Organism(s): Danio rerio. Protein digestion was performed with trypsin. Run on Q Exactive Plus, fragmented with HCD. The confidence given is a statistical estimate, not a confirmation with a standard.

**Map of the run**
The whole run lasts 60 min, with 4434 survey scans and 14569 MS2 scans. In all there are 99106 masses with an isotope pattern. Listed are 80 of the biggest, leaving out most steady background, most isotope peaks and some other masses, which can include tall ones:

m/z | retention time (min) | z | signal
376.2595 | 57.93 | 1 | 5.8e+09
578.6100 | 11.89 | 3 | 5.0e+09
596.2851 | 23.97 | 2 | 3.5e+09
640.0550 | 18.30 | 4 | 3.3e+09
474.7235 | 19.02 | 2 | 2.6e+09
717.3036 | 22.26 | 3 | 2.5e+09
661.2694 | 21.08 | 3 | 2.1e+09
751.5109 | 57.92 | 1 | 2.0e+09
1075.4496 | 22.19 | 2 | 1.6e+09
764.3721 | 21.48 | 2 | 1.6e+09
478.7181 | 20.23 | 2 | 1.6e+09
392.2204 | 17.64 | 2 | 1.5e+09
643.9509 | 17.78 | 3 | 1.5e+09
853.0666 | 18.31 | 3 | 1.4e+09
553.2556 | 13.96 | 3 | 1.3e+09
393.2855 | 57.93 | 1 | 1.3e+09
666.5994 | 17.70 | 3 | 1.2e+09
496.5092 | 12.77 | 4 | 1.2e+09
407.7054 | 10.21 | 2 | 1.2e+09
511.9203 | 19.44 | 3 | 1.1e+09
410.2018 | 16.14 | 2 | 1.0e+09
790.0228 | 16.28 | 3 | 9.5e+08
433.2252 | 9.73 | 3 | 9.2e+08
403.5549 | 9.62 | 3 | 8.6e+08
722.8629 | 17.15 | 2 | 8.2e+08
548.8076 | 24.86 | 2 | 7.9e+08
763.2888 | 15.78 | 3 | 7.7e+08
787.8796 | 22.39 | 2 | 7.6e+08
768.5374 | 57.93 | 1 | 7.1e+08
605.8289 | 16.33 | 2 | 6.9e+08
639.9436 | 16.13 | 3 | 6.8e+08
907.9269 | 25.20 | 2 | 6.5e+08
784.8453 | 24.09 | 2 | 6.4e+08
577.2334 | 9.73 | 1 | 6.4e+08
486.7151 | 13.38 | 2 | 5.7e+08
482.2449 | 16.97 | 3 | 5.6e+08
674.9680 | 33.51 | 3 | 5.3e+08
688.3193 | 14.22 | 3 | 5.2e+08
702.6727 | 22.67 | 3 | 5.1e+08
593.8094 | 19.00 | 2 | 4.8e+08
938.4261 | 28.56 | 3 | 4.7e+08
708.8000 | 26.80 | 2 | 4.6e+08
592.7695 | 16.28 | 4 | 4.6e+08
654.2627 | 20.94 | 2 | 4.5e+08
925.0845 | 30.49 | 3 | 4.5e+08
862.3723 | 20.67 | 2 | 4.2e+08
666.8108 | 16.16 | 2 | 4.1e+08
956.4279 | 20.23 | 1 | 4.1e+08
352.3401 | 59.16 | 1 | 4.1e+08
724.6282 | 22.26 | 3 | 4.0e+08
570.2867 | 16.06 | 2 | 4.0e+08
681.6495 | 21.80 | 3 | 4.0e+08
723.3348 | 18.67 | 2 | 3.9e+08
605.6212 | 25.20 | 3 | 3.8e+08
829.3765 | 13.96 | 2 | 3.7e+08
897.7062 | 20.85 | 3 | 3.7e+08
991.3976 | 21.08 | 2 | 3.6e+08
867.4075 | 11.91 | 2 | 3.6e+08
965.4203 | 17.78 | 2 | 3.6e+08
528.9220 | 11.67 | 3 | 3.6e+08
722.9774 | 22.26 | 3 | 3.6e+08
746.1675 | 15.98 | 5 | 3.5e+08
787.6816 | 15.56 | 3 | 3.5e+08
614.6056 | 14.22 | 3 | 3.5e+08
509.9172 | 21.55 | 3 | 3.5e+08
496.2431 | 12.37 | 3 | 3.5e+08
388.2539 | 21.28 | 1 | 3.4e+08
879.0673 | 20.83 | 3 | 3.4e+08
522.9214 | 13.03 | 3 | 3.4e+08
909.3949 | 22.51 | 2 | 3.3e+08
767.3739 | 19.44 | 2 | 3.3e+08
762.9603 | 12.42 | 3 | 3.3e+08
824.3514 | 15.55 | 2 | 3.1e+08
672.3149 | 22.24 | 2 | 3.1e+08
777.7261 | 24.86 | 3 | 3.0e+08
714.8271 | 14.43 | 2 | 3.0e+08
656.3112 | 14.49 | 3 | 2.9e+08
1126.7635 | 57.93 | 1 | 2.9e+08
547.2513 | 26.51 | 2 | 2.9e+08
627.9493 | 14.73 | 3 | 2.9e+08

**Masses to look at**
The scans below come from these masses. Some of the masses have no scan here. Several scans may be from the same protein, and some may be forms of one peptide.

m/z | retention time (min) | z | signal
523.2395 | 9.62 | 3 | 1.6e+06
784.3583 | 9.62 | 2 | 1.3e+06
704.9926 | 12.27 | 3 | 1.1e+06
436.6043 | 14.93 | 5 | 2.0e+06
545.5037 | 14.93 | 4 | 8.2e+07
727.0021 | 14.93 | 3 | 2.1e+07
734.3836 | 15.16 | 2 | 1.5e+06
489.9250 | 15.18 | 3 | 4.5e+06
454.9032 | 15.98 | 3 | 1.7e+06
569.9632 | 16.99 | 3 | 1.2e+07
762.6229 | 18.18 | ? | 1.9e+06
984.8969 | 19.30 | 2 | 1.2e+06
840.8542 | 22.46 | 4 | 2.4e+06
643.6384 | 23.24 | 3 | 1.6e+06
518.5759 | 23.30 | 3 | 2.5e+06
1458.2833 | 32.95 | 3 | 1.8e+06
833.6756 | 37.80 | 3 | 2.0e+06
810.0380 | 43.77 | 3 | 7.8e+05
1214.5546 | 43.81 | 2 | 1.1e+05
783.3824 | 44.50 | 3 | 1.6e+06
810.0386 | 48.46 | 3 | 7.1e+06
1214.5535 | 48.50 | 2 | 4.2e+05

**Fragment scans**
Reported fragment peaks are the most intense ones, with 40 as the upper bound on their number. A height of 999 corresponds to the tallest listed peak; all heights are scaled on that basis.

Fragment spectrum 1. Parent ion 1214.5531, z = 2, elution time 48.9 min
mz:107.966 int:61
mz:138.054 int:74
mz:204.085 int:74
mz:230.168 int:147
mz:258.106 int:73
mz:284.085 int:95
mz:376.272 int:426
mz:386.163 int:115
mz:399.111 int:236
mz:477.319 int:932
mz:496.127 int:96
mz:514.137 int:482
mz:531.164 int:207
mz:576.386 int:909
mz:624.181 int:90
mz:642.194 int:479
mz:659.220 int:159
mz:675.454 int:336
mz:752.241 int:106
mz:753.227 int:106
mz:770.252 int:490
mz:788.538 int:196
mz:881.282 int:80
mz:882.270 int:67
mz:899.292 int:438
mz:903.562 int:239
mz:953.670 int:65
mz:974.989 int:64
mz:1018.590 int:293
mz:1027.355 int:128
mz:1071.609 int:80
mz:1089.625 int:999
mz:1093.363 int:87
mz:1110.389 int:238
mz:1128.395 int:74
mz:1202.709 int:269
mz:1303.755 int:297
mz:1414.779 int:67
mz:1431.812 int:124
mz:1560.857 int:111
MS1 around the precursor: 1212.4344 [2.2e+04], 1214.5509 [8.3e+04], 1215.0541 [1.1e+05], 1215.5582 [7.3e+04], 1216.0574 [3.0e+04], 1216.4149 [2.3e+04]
Sequence: [Acetyl]-S[Phospho]GDDDQQEQTIADDLVVTK[TMT6plex]
Posterior probability: 0.99
From: Proliferation-associated 2G4, b (pa2g4b, Q6PHD8)
Peak assignments:
y8: 1089.625
y2: 477.319
y3: 576.386
b7-H3PO4: 770.252
b5-H3PO4: 514.137
b6-H3PO4: 642.194
b8-H3PO4: 899.292
y1: 376.272
y4: 675.454
y10: 1303.755
y7: 1018.590
y9: 1202.709
y6: 903.562
b4-H3PO4: 399.111
y5: 788.538
cleaved tag: 230.168
b9-H3PO4: 1027.355
y11: 1431.812
int(QQE): 386.163
y12: 1560.857
b3-H3PO4: 284.085
y8-H2O: 1071.609
b10-H3PO4: 1128.395
int(QE): 258.106
y11-NH3: 1414.779

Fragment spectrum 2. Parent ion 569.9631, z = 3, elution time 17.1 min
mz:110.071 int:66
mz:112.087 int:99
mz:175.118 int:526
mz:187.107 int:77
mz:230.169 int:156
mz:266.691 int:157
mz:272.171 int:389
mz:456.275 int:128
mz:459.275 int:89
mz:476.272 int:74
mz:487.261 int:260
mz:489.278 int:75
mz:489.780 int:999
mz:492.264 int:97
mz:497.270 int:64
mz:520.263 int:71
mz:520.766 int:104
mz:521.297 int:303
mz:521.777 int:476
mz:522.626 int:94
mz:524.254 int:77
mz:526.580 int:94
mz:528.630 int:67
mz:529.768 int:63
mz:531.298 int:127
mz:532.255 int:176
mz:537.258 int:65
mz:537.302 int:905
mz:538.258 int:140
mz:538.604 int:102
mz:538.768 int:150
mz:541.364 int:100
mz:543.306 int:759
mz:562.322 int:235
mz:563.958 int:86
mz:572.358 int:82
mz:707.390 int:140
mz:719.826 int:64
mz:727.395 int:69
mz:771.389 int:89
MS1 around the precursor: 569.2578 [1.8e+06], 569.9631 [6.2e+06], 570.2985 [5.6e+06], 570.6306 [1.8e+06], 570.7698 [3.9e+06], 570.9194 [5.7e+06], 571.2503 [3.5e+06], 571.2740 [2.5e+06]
Sequence: [TMT6plex]-QTLQTPRS[Phospho]PSQR
Posterior probability: 0.75
Close rivals: [TMT6plex]-QTLQT[Phospho]PRSPSQR, 0.15
The doubt is over which residue is modified.
From: ATP-dependent DNA helicase DDX31 (ddx31, A0ACD6B6R7)
Peak assignments (first sequence):
precursor-H3PO4^3+: 537.302
y1: 175.118
y4: 487.261
b8-H3PO4^2+: 562.322
cleaved tag: 230.169
immonium R-NH3: 112.087
b2: 459.275
precursor-H2O^3+: 563.958
b3: 572.358

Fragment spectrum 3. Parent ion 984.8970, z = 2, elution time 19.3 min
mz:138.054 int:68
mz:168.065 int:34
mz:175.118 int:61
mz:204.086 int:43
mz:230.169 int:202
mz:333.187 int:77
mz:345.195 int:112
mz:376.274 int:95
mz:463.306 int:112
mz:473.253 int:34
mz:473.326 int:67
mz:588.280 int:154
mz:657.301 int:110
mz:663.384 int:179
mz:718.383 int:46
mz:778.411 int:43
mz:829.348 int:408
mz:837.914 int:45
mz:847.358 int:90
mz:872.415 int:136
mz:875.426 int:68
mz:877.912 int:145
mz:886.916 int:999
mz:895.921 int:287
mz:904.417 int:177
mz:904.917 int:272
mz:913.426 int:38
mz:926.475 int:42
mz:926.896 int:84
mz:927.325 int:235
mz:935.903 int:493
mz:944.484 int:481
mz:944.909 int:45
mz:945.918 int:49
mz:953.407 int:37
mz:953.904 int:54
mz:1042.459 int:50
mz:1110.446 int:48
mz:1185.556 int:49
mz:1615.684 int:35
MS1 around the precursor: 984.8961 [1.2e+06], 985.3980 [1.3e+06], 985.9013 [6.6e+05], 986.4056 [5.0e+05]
Sequence: [TMT6plex]-DQDS[Phospho]GDPS[Phospho]DAESK[TMT6plex]
Posterior probability: 0.99
From: E3 ubiquitin-protein ligase (dtx3lb.2, X1WG91)
Peak assignments:
precursor-H3PO4^2+: 935.903
y7-H3PO4: 944.484
b6-H3PO4: 829.348
b6: 927.325
cleaved tag: 230.169
y4: 663.384
b3: 588.280
b1: 345.195
y2: 463.306
b4-H3PO4: 657.301
y1: 376.274
y7: 1042.459
y5: 778.411
b2: 473.253

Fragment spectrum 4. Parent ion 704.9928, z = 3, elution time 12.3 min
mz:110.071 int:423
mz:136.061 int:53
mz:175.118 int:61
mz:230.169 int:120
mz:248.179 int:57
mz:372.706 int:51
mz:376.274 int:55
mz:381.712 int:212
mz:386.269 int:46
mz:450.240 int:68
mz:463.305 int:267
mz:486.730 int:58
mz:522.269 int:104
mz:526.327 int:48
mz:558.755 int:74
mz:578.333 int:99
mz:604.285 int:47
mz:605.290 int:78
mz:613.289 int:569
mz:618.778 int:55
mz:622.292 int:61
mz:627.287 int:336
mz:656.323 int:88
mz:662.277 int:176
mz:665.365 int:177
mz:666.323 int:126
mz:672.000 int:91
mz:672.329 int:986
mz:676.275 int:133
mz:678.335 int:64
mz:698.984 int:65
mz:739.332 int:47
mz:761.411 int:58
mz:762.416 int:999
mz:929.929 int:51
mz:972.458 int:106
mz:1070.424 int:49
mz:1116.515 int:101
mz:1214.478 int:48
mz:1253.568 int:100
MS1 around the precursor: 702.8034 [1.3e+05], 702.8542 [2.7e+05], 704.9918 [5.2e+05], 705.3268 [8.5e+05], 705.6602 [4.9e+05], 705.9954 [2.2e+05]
Sequence: [TMT6plex]-RAS[Phospho]DSEDSGHPSDSK[TMT6plex]
Posterior probability: 0.95
Close rivals: [TMT6plex]-RASDS[Phospho]EDSGHPSDSK[TMT6plex], 0.05
The doubt is over which residue is modified.
From: E3 ubiquitin-protein ligase (dtx3lb.2, X1WG91)
Peak assignments (first sequence):
y5: 762.416
precursor-H3PO4^3+: 672.329
immonium H: 110.071
b10-H3PO4^2+: 627.287
y2: 463.305
y5^2+: 381.712
y4: 665.365
b10^2+: 676.275
cleaved tag: 230.169
b7-H3PO4: 972.458
y8^2+: 522.269
b9-H3PO4: 1116.515
b10-H3PO4: 1253.568
y3: 578.333
b9-H3PO4^2+: 558.755
y6^2+: 450.240
precursor-H2O^3+: 698.984
b7-H3PO4^2+: 486.730
y1: 376.274
y5-H2O^2+: 372.706
b7: 1070.424
b3-H3PO4: 526.327
b9: 1214.478
b4: 739.332
b1: 386.269

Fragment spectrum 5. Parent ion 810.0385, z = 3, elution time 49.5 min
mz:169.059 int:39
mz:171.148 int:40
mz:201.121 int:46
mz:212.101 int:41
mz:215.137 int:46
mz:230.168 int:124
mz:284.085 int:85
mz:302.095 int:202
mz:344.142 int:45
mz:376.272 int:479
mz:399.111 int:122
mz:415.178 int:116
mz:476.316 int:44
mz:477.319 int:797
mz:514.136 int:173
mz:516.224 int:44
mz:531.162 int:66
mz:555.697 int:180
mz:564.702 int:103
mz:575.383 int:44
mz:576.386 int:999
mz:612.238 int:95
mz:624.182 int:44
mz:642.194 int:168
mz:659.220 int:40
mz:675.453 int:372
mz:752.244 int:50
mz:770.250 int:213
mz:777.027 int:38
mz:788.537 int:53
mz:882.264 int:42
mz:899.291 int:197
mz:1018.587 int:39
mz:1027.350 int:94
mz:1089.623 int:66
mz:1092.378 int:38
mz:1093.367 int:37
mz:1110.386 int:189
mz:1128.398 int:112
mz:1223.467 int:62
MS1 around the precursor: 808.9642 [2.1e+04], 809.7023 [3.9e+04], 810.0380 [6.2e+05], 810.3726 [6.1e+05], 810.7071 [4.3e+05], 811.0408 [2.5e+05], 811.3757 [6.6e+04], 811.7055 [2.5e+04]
The same neutral mass as scan 1, in a different charge state. Recurring here: that scan's y1, y2, y3, y4, y5, y7 and y8.
Sequence: [Acetyl]-S[Phospho]GDDDQQEQTIADDLVVTK[TMT6plex]
Posterior probability: 0.99
From: Proliferation-associated 2G4, b (pa2g4b, Q6PHD8)
Peak assignments:
y3: 576.386
y2: 477.319
y1: 376.272
y4: 675.453
b7-H3PO4: 770.250
int(ADD): 302.095
b8-H3PO4: 899.291
b5-H3PO4: 514.136
b6-H3PO4: 642.194
cleaved tag: 230.168
b4-H3PO4: 399.111
int(IADD): 415.178
b10-H3PO4: 1128.398
b9-H3PO4: 1027.350
b3-H3PO4: 284.085
y8: 1089.623
y5: 788.537
int(VT): 201.121
int(TI): 215.137
int(DDL): 344.142
b2-H3PO4: 169.059
y7: 1018.587

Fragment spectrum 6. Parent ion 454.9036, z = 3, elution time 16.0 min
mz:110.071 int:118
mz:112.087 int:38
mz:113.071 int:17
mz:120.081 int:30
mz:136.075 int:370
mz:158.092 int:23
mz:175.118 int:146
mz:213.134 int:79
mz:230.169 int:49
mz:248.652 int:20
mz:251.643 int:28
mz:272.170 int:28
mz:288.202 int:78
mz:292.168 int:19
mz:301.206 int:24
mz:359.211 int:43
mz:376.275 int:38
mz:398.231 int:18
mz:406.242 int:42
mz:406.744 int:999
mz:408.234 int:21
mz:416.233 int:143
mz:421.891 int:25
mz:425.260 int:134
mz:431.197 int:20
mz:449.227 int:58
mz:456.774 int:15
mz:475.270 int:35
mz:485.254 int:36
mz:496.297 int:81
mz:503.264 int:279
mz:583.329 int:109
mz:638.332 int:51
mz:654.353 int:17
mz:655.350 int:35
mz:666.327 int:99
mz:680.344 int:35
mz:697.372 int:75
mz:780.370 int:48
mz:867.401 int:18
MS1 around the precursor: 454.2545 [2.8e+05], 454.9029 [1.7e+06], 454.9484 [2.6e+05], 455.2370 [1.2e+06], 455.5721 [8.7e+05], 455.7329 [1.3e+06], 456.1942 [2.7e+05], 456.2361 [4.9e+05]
Sequence: [TMT6plex]-ADSYNSAHLR
Posterior probability: 0.99
From: Bromodomain-containing protein 4 (brd4, F1R5H6)
Peak assignments:
immonium Y: 136.075
b3: 503.264
y1: 175.118
b2: 416.233
y3: 425.260
immonium H: 110.071
y5: 583.329
b4: 666.327
y4: 496.297
y3^2+: 213.134
y2: 288.202
y6: 697.372
precursor-NH3^3+: 449.227
a4: 638.332
cleaved tag: 230.169
b5: 780.370
immonium R-NH3: 112.087
b3-H2O: 485.254
a3: 475.270
y6-NH3: 680.344
b1: 301.206
y1-NH3: 158.092
y3-NH3: 408.234
y4^2+: 248.652
y5^2+: 292.168
b6: 867.401

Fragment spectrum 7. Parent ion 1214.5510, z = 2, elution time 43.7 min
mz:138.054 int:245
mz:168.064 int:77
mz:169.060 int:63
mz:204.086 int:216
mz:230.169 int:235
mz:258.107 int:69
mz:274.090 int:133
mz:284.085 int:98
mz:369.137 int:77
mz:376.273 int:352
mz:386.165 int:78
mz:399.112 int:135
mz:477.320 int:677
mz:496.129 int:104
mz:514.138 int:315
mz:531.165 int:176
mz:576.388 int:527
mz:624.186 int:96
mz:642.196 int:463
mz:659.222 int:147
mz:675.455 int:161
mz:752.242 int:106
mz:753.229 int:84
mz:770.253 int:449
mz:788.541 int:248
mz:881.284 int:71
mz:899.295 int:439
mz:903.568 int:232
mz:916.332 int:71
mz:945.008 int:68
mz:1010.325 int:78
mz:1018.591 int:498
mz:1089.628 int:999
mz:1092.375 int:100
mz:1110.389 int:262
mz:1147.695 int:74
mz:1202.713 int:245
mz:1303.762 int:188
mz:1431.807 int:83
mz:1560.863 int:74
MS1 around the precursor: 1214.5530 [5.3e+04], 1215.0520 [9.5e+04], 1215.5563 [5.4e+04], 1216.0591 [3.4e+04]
The same precursor as scan 1, but 5 min earlier. Shared peaks include scan 1's y5, y6, y7, y8, y9, y10, y11 and y12.
Sequence: [Acetyl]-S[Phospho]GDDDQQEQTIADDLVVTK[TMT6plex]
Posterior probability: 0.99
From: Proliferation-associated 2G4, b (pa2g4b, Q6PHD8)
Peak assignments:
y8: 1089.628
y2: 477.320
y3: 576.388
y7: 1018.591
b6-H3PO4: 642.196
b7-H3PO4: 770.253
b8-H3PO4: 899.295
y1: 376.273
b5-H3PO4: 514.138
y5: 788.541
y9: 1202.713
cleaved tag: 230.169
y6: 903.568
y10: 1303.762
y4: 675.455
b4-H3PO4: 399.112
b3-H3PO4: 284.085
y11: 1431.807
int(QQE): 386.165
y12: 1560.863
int(QE): 258.107
b2-H3PO4: 169.060

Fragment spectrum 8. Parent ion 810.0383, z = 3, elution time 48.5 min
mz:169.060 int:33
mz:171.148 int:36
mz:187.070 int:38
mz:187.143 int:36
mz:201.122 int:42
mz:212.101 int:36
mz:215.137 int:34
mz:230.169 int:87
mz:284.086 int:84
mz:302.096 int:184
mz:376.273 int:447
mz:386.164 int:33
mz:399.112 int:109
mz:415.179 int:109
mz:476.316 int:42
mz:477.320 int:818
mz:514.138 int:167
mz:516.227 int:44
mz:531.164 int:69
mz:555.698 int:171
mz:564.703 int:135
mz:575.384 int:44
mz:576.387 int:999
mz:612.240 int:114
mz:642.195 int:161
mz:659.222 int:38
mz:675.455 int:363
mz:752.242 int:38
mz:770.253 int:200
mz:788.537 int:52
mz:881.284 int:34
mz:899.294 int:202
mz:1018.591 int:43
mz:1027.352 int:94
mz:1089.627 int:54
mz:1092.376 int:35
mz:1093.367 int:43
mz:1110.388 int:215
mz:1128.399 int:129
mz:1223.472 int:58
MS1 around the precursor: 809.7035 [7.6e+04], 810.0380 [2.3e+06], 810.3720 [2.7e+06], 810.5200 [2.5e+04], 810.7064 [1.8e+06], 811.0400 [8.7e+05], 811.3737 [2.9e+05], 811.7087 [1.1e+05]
The same precursor as scan 5. The peaks in common include that scan's y1, y2, y3, y4, y5, y7 and y8.
Sequence: [Acetyl]-S[Phospho]GDDDQQEQTIADDLVVTK[TMT6plex]
Posterior probability: 0.99
From: Proliferation-associated 2G4, b (pa2g4b, Q6PHD8)
Peak assignments:
y3: 576.387
y2: 477.320
y1: 376.273
y4: 675.455
b8-H3PO4: 899.294
b7-H3PO4: 770.253
int(ADD): 302.096
b5-H3PO4: 514.138
b6-H3PO4: 642.195
b10-H3PO4: 1128.399
b4-H3PO4: 399.112
int(IADD): 415.179
b9-H3PO4: 1027.352
cleaved tag: 230.169
b3-H3PO4: 284.086
y8: 1089.627
y5: 788.537
y7: 1018.591
int(VT): 201.122
int(AD): 187.070
int(TI-CO): 187.143
int(TI): 215.137
b2-H3PO4: 169.060
int(QQE): 386.164

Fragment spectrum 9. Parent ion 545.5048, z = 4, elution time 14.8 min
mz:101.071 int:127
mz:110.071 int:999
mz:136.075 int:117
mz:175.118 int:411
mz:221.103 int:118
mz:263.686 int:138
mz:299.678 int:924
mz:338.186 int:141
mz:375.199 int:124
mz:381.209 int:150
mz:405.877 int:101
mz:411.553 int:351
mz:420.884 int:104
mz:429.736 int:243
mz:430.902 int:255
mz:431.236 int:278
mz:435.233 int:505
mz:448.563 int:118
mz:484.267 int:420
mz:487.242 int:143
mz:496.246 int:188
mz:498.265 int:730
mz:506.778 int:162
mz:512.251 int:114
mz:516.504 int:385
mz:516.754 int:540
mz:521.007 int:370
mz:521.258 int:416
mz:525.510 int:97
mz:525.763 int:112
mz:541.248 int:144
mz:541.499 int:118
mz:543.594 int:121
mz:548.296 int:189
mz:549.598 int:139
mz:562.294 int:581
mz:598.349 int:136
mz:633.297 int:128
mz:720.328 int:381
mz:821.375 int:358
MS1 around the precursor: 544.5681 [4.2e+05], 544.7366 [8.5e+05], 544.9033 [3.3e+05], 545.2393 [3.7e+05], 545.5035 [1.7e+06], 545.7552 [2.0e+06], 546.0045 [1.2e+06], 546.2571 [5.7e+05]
Sequence: [TMT6plex]-RPDYPHQHTSES[Phospho]PYR
Posterior probability: 0.90
Close rivals: [TMT6plex]-RPDYPHQHTS[Phospho]ESPYR, 0.05
The doubt is over which residue is modified.
From: RNA-binding motif protein 14a (rbm14a, Q503D7)
Peak assignments (first sequence):
immonium H: 110.071
b3^2+: 299.678
b6^2+: 498.265
b7^2+: 562.294
y3: 435.233
precursor-H3PO4^4+ M+1: 521.258
y1: 175.118
y6-H3PO4: 720.328
precursor-H3PO4^4+: 521.007
y7-H3PO4: 821.375
b5^2+: 429.736
b4^2+: 381.209
precursor-NH3^4+: 541.248
b3: 598.349
y5-H3PO4: 633.297
immonium Q: 101.071
b7^3+: 375.199
precursor-NH3^4+ M+1: 541.499
immonium Y: 136.075
b8^3+: 420.884

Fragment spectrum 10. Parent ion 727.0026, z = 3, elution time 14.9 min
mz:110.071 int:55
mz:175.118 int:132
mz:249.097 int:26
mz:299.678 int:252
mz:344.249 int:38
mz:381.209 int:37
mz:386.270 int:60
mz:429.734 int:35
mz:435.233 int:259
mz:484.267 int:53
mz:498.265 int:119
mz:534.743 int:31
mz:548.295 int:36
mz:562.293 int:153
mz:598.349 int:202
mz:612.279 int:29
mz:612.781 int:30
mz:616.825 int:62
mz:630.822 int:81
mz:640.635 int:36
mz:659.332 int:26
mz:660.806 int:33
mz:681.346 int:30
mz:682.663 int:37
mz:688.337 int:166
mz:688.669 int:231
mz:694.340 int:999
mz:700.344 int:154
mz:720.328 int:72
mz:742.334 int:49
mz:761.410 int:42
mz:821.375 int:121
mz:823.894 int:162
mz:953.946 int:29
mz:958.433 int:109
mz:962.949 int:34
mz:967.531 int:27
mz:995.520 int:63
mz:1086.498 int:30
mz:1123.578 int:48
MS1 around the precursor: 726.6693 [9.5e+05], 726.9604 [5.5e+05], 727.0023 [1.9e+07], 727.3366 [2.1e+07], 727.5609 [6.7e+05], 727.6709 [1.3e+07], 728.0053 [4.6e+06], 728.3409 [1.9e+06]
Same neutral mass as scan 9, in a different charge state and at about the same time. The peaks in common include scan 9's b3, b3^2+, b4^2+, b5^2+, b6^2+, b7^2+, y1 and y3.
Sequence: [TMT6plex]-RPDYPHQHTSES[Phospho]PYR
Posterior probability: 0.95
Close rivals: [TMT6plex]-RPDYPHQHTS[Phospho]ESPYR, 0.05
The doubt is over which residue is modified.
From: RNA-binding motif protein 14a (rbm14a, Q503D7)
Peak assignments (first sequence):
precursor-H3PO4^3+: 694.340
y3: 435.233
b3^2+: 299.678
b3: 598.349
b12-H3PO4^2+: 823.894
b7^2+: 562.293
y1: 175.118
y7-H3PO4: 821.375
b6^2+: 498.265
y8-H3PO4: 958.433
b8^2+: 630.822
y6-H3PO4: 720.328
b6: 995.520
b1: 386.270
immonium H: 110.071
y12-H3PO4^2+: 742.334
b7: 1123.578
b4: 761.410
b4^2+: 381.209
b5^2+: 429.734
y11-H3PO4^2+: 660.806
y9-H3PO4: 1086.498
b9^2+: 681.346
y10-H3PO4^2+ M+1: 612.781
b14-H3PO4^2+: 953.946
y10-H3PO4^2+: 612.279
a6: 967.531

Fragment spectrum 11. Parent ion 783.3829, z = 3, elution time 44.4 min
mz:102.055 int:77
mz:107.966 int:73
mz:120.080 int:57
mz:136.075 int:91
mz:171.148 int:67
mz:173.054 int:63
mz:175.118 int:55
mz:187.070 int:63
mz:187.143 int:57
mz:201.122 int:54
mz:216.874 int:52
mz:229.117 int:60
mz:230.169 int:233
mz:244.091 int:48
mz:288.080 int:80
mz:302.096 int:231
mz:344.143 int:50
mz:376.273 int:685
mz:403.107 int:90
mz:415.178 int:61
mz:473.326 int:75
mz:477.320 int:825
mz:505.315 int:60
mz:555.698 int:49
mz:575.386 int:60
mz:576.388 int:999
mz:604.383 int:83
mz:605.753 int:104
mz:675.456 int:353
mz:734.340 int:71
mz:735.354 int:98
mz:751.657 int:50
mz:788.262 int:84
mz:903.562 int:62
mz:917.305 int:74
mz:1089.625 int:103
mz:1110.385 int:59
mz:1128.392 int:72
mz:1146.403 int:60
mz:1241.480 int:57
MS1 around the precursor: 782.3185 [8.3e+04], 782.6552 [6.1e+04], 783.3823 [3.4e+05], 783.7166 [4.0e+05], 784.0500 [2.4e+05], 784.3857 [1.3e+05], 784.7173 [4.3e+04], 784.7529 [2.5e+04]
Against scan 7, this peptide measures about 79.96 Da lighter. The peaks in common include that scan's y1, y2, y3, y4, y6 and y8.
Sequence: [Acetyl]-SGDDDQQEQTIADDLVVTK[TMT6plex]
Posterior probability: 0.99
From: Proliferation-associated 2G4, b (pa2g4b, Q6PHD8)
Peak assignments:
y3: 576.388
y2: 477.320
y1: 376.273
y4: 675.456
cleaved tag: 230.169
b3: 302.096
y8: 1089.625
int(GDDD): 403.107
b7: 788.262
int(GDD): 288.080
a1: 102.055
b8: 917.305
b10-H2O: 1128.392
b2: 187.070
int(GD): 173.054
y6: 903.562
int(IADD): 415.178
int(DL): 229.117
b10: 1146.403
b11-H2O: 1241.480
int(VT): 201.122
int(DDL): 344.143
int(DQ): 244.091

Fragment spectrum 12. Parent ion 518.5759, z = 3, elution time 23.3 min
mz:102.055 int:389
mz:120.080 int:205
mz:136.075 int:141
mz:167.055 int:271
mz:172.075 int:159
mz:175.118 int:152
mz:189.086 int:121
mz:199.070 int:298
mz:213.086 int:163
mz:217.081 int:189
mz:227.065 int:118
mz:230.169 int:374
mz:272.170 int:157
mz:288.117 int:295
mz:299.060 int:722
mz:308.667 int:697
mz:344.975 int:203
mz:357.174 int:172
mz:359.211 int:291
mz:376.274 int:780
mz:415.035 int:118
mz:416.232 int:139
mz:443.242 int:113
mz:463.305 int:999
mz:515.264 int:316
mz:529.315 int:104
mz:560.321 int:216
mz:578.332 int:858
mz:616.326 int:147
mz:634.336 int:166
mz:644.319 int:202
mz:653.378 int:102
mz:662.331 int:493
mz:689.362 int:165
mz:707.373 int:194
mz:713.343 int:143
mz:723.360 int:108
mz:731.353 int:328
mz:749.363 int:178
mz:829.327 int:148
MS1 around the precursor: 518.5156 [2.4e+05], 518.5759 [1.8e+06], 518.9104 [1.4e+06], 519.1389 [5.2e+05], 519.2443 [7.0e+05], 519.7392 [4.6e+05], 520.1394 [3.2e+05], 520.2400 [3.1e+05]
Sequence: [TMT6plex]-ESS[Phospho]FSEDSK[TMT6plex]
Posterior probability: 0.55
Close rivals: [TMT6plex]-ES[Phospho]SFSEDSK[TMT6plex], 0.40
The doubt is over which residue is modified.
From: E3 ubiquitin-protein ligase (dtx3lb.2, X1WG91)
Peak assignments (first sequence):
y2: 463.305
y3: 578.332
y1: 376.274
b4-H3PO4: 662.331
immonium E: 102.055
cleaved tag: 230.169
b3-H3PO4: 515.264
int(SE-H2O): 199.070
b1: 359.211
y3-H2O: 560.321
immonium F: 120.080
y4: 707.373
int(SE): 217.081
b5-H3PO4: 749.363
y4-H2O: 689.362
b5-H2O: 829.327
int(SE-CO): 189.086

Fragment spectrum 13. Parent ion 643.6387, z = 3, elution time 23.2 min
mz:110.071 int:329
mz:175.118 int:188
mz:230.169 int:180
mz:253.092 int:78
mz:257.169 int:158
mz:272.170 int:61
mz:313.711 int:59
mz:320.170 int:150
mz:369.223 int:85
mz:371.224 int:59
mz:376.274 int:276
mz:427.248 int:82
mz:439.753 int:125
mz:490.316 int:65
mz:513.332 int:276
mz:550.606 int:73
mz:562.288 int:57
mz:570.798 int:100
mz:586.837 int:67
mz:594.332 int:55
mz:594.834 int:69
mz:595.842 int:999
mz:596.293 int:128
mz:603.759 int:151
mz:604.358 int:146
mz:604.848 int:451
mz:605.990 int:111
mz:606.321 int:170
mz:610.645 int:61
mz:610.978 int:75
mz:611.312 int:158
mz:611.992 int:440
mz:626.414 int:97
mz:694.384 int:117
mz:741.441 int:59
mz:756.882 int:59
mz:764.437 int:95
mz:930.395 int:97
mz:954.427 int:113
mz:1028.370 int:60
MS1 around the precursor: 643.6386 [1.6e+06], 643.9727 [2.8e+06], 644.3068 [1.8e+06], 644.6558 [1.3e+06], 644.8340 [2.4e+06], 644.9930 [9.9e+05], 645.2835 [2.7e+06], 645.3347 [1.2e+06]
Sequence: [TMT6plex]-ADSQDS[Phospho]DPSLNNK[TMT6plex]
Posterior probability: 0.45
Close rivals: [TMT6plex]-ADS[Phospho]QDSDPSLNNK[TMT6plex], 0.40
The doubt is over which residue is modified.
From: E3 ubiquitin-protein ligase (dtx3lb.2, X1WG91)
Peak assignments (first sequence):
y1: 376.274
cleaved tag: 230.169
precursor-H3PO4^3+ M+1: 611.312
y3: 604.358
b7-H3PO4: 930.395
precursor-H3PO4^3+: 610.978
y2: 490.316
b7: 1028.370

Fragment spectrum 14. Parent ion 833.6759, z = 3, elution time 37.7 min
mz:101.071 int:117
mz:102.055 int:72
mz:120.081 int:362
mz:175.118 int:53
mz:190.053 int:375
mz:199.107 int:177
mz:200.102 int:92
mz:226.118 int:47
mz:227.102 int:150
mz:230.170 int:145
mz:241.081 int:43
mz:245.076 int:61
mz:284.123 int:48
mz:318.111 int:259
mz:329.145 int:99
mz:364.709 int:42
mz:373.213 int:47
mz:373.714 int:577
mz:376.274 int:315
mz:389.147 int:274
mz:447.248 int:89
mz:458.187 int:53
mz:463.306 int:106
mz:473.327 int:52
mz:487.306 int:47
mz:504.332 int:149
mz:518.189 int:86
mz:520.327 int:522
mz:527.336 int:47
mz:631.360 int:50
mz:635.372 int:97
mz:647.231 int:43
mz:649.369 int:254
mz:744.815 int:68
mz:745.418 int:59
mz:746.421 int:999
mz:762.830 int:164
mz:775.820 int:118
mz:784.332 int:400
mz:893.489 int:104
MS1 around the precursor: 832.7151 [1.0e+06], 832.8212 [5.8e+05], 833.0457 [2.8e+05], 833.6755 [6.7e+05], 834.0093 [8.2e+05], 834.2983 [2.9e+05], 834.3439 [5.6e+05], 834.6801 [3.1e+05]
Sequence: [Acetyl]-M[Oxidation]QAEEQGDFS[Phospho]TDEFPEGSK[TMT6plex]
Posterior probability: 0.70
Close rivals: [Acetyl]-M[Oxidation]QAEEQGDFST[Phospho]DEFPEGSK[TMT6plex], 0.30
The doubt is over which residue is modified.
From: Heterogeneous nuclear ribonucleoprotein D-like isoform X1 (hnrnpdl, A0AC58GJC7)
Peak assignments (first sequence):
y5: 746.421
y5^2+: 373.714
y3: 520.327
b1: 190.053
immonium F: 120.081
y1: 376.274
b3: 389.147
b2: 318.111
y4: 649.369
int(PE-CO): 199.107
int(PE): 227.102
cleaved tag: 230.170
immonium Q: 101.071
y2: 463.306
y6: 893.489
int(QAE): 329.145
int(QA): 200.102
y6^2+: 447.248
b4: 518.189
immonium E: 102.055
int(DE): 245.076
int(QAEE): 458.187
y4-H2O: 631.360
int(PEG): 284.123
b5: 647.231
y5-H2O^2+: 364.709

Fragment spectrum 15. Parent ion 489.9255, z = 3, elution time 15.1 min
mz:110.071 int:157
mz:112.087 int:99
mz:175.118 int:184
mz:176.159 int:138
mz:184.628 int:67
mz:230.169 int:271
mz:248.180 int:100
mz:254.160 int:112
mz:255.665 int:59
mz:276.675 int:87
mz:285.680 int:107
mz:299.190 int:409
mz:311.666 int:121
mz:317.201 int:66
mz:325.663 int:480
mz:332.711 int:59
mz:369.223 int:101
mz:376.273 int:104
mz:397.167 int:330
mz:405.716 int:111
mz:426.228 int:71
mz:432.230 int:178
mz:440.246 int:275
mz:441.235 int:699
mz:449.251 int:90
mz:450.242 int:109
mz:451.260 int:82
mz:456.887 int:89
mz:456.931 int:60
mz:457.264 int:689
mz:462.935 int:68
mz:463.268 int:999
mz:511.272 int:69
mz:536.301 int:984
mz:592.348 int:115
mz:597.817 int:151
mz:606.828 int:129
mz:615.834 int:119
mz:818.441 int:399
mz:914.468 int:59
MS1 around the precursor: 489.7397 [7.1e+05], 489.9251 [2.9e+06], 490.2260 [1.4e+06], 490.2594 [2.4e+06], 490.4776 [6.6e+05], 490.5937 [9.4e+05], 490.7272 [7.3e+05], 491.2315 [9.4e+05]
Sequence: [TMT6plex]-S[Phospho]PRPESEK[TMT6plex]
Posterior probability: 0.95
From: Ankyrin repeat domain 12 (ankrd12, B8JLP7)
Peak assignments:
y7^2+: 536.301
precursor-H3PO4^3+: 457.264
b3^2+: 325.663
y5: 818.441
b1: 397.167
cleaved tag: 230.169
y3: 592.348
y1: 376.273
immonium R-NH3: 112.087
b3-H3PO4^2+: 276.675

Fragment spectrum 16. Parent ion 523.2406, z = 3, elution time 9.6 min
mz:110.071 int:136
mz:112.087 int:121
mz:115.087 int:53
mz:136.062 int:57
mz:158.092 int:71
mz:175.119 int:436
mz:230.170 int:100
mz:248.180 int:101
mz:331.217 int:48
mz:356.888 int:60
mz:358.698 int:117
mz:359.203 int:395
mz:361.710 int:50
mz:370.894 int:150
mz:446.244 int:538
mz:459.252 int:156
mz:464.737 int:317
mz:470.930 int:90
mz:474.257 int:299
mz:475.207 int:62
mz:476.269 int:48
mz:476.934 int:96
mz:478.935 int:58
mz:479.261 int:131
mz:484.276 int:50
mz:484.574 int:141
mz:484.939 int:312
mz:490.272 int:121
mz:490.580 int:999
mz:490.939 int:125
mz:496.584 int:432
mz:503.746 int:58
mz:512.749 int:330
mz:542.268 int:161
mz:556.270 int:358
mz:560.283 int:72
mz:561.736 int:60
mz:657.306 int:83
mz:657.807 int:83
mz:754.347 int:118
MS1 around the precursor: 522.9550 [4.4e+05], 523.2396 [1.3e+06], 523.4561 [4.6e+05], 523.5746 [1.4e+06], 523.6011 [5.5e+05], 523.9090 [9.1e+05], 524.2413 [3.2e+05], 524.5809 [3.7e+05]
Sequence: [TMT6plex]-TDNRPDNS[Phospho]PSR
Posterior probability: 0.99
From: GAS2-like protein 1 (gas2l1, F1Q515)
Peak assignments:
precursor-H3PO4^3+: 490.580
b2: 446.244
y1: 175.119
y3: 359.203
b8-H3PO4^2+: 556.270
b7-H2O^2+: 512.749
b6^2+: 464.737
immonium R-NH3: 112.087
y7-H3PO4: 754.347
b4^2+: 358.698
cleaved tag: 230.170
b3: 560.283
y1-NH3: 158.092
y9^2+: 561.736
b1: 331.217

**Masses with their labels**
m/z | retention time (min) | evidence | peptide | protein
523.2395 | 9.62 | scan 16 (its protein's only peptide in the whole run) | [TMT6plex]-TDNRPDNS[Phospho]PSR | gas2l1 (rests on one peptide)
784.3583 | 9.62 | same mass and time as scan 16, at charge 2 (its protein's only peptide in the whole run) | [TMT6plex]-TDNRPDNS[Phospho]PSR | gas2l1 (rests on one peptide)
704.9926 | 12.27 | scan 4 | [TMT6plex]-RAS[Phospho]DSEDSGHPSDSK[TMT6plex] (site uncertain) | dtx3lb.2
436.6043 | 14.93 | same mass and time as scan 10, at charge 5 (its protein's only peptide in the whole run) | [TMT6plex]-RPDYPHQHTSES[Phospho]PYR (site uncertain) | rbm14a (rests on one peptide)
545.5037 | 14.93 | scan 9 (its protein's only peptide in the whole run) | [TMT6plex]-RPDYPHQHTSES[Phospho]PYR (site uncertain) | rbm14a (rests on one peptide)
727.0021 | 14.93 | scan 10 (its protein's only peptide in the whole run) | [TMT6plex]-RPDYPHQHTSES[Phospho]PYR (site uncertain) | rbm14a (rests on one peptide)
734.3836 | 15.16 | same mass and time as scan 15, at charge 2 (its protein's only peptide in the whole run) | [TMT6plex]-S[Phospho]PRPESEK[TMT6plex] | ankrd12 (rests on one peptide)
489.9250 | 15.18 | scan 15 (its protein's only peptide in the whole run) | [TMT6plex]-S[Phospho]PRPESEK[TMT6plex] | ankrd12 (rests on one peptide)
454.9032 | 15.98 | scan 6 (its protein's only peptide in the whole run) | [TMT6plex]-ADSYNSAHLR | brd4 (rests on one peptide)
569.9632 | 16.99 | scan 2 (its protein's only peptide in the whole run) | [TMT6plex]-QTLQTPRS[Phospho]PSQR (site uncertain) | ddx31 (rests on one peptide)
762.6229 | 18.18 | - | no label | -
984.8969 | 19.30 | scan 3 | [TMT6plex]-DQDS[Phospho]GDPS[Phospho]DAESK[TMT6plex] | dtx3lb.2
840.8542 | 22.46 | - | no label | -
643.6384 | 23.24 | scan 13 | [TMT6plex]-ADSQDS[Phospho]DPSLNNK[TMT6plex] (site uncertain) | dtx3lb.2
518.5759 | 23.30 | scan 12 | [TMT6plex]-ESS[Phospho]FSEDSK[TMT6plex] (site uncertain) | dtx3lb.2
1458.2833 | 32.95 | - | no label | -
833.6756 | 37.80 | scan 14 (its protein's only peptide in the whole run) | [Acetyl]-M[Oxidation]QAEEQGDFS[Phospho]TDEFPEGSK[TMT6plex] (site uncertain) | hnrnpdl (rests on one peptide)
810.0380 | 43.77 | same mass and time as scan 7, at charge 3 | [Acetyl]-S[Phospho]GDDDQQEQTIADDLVVTK[TMT6plex] | pa2g4b
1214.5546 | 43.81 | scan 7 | [Acetyl]-S[Phospho]GDDDQQEQTIADDLVVTK[TMT6plex] | pa2g4b
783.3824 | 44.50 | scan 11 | [Acetyl]-SGDDDQQEQTIADDLVVTK[TMT6plex] | pa2g4b
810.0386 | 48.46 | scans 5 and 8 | [Acetyl]-S[Phospho]GDDDQQEQTIADDLVVTK[TMT6plex] | pa2g4b
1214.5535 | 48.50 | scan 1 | [Acetyl]-S[Phospho]GDDDQQEQTIADDLVVTK[TMT6plex] | pa2g4b

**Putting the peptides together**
- Scans 3, 4, 12 and 13: 4 peptides of E3 ubiquitin-protein ligase (dtx3lb.2, X1WG91). These scans cover residues 102-114, 154-168, 212-224 and 763-771 of its 967 residues.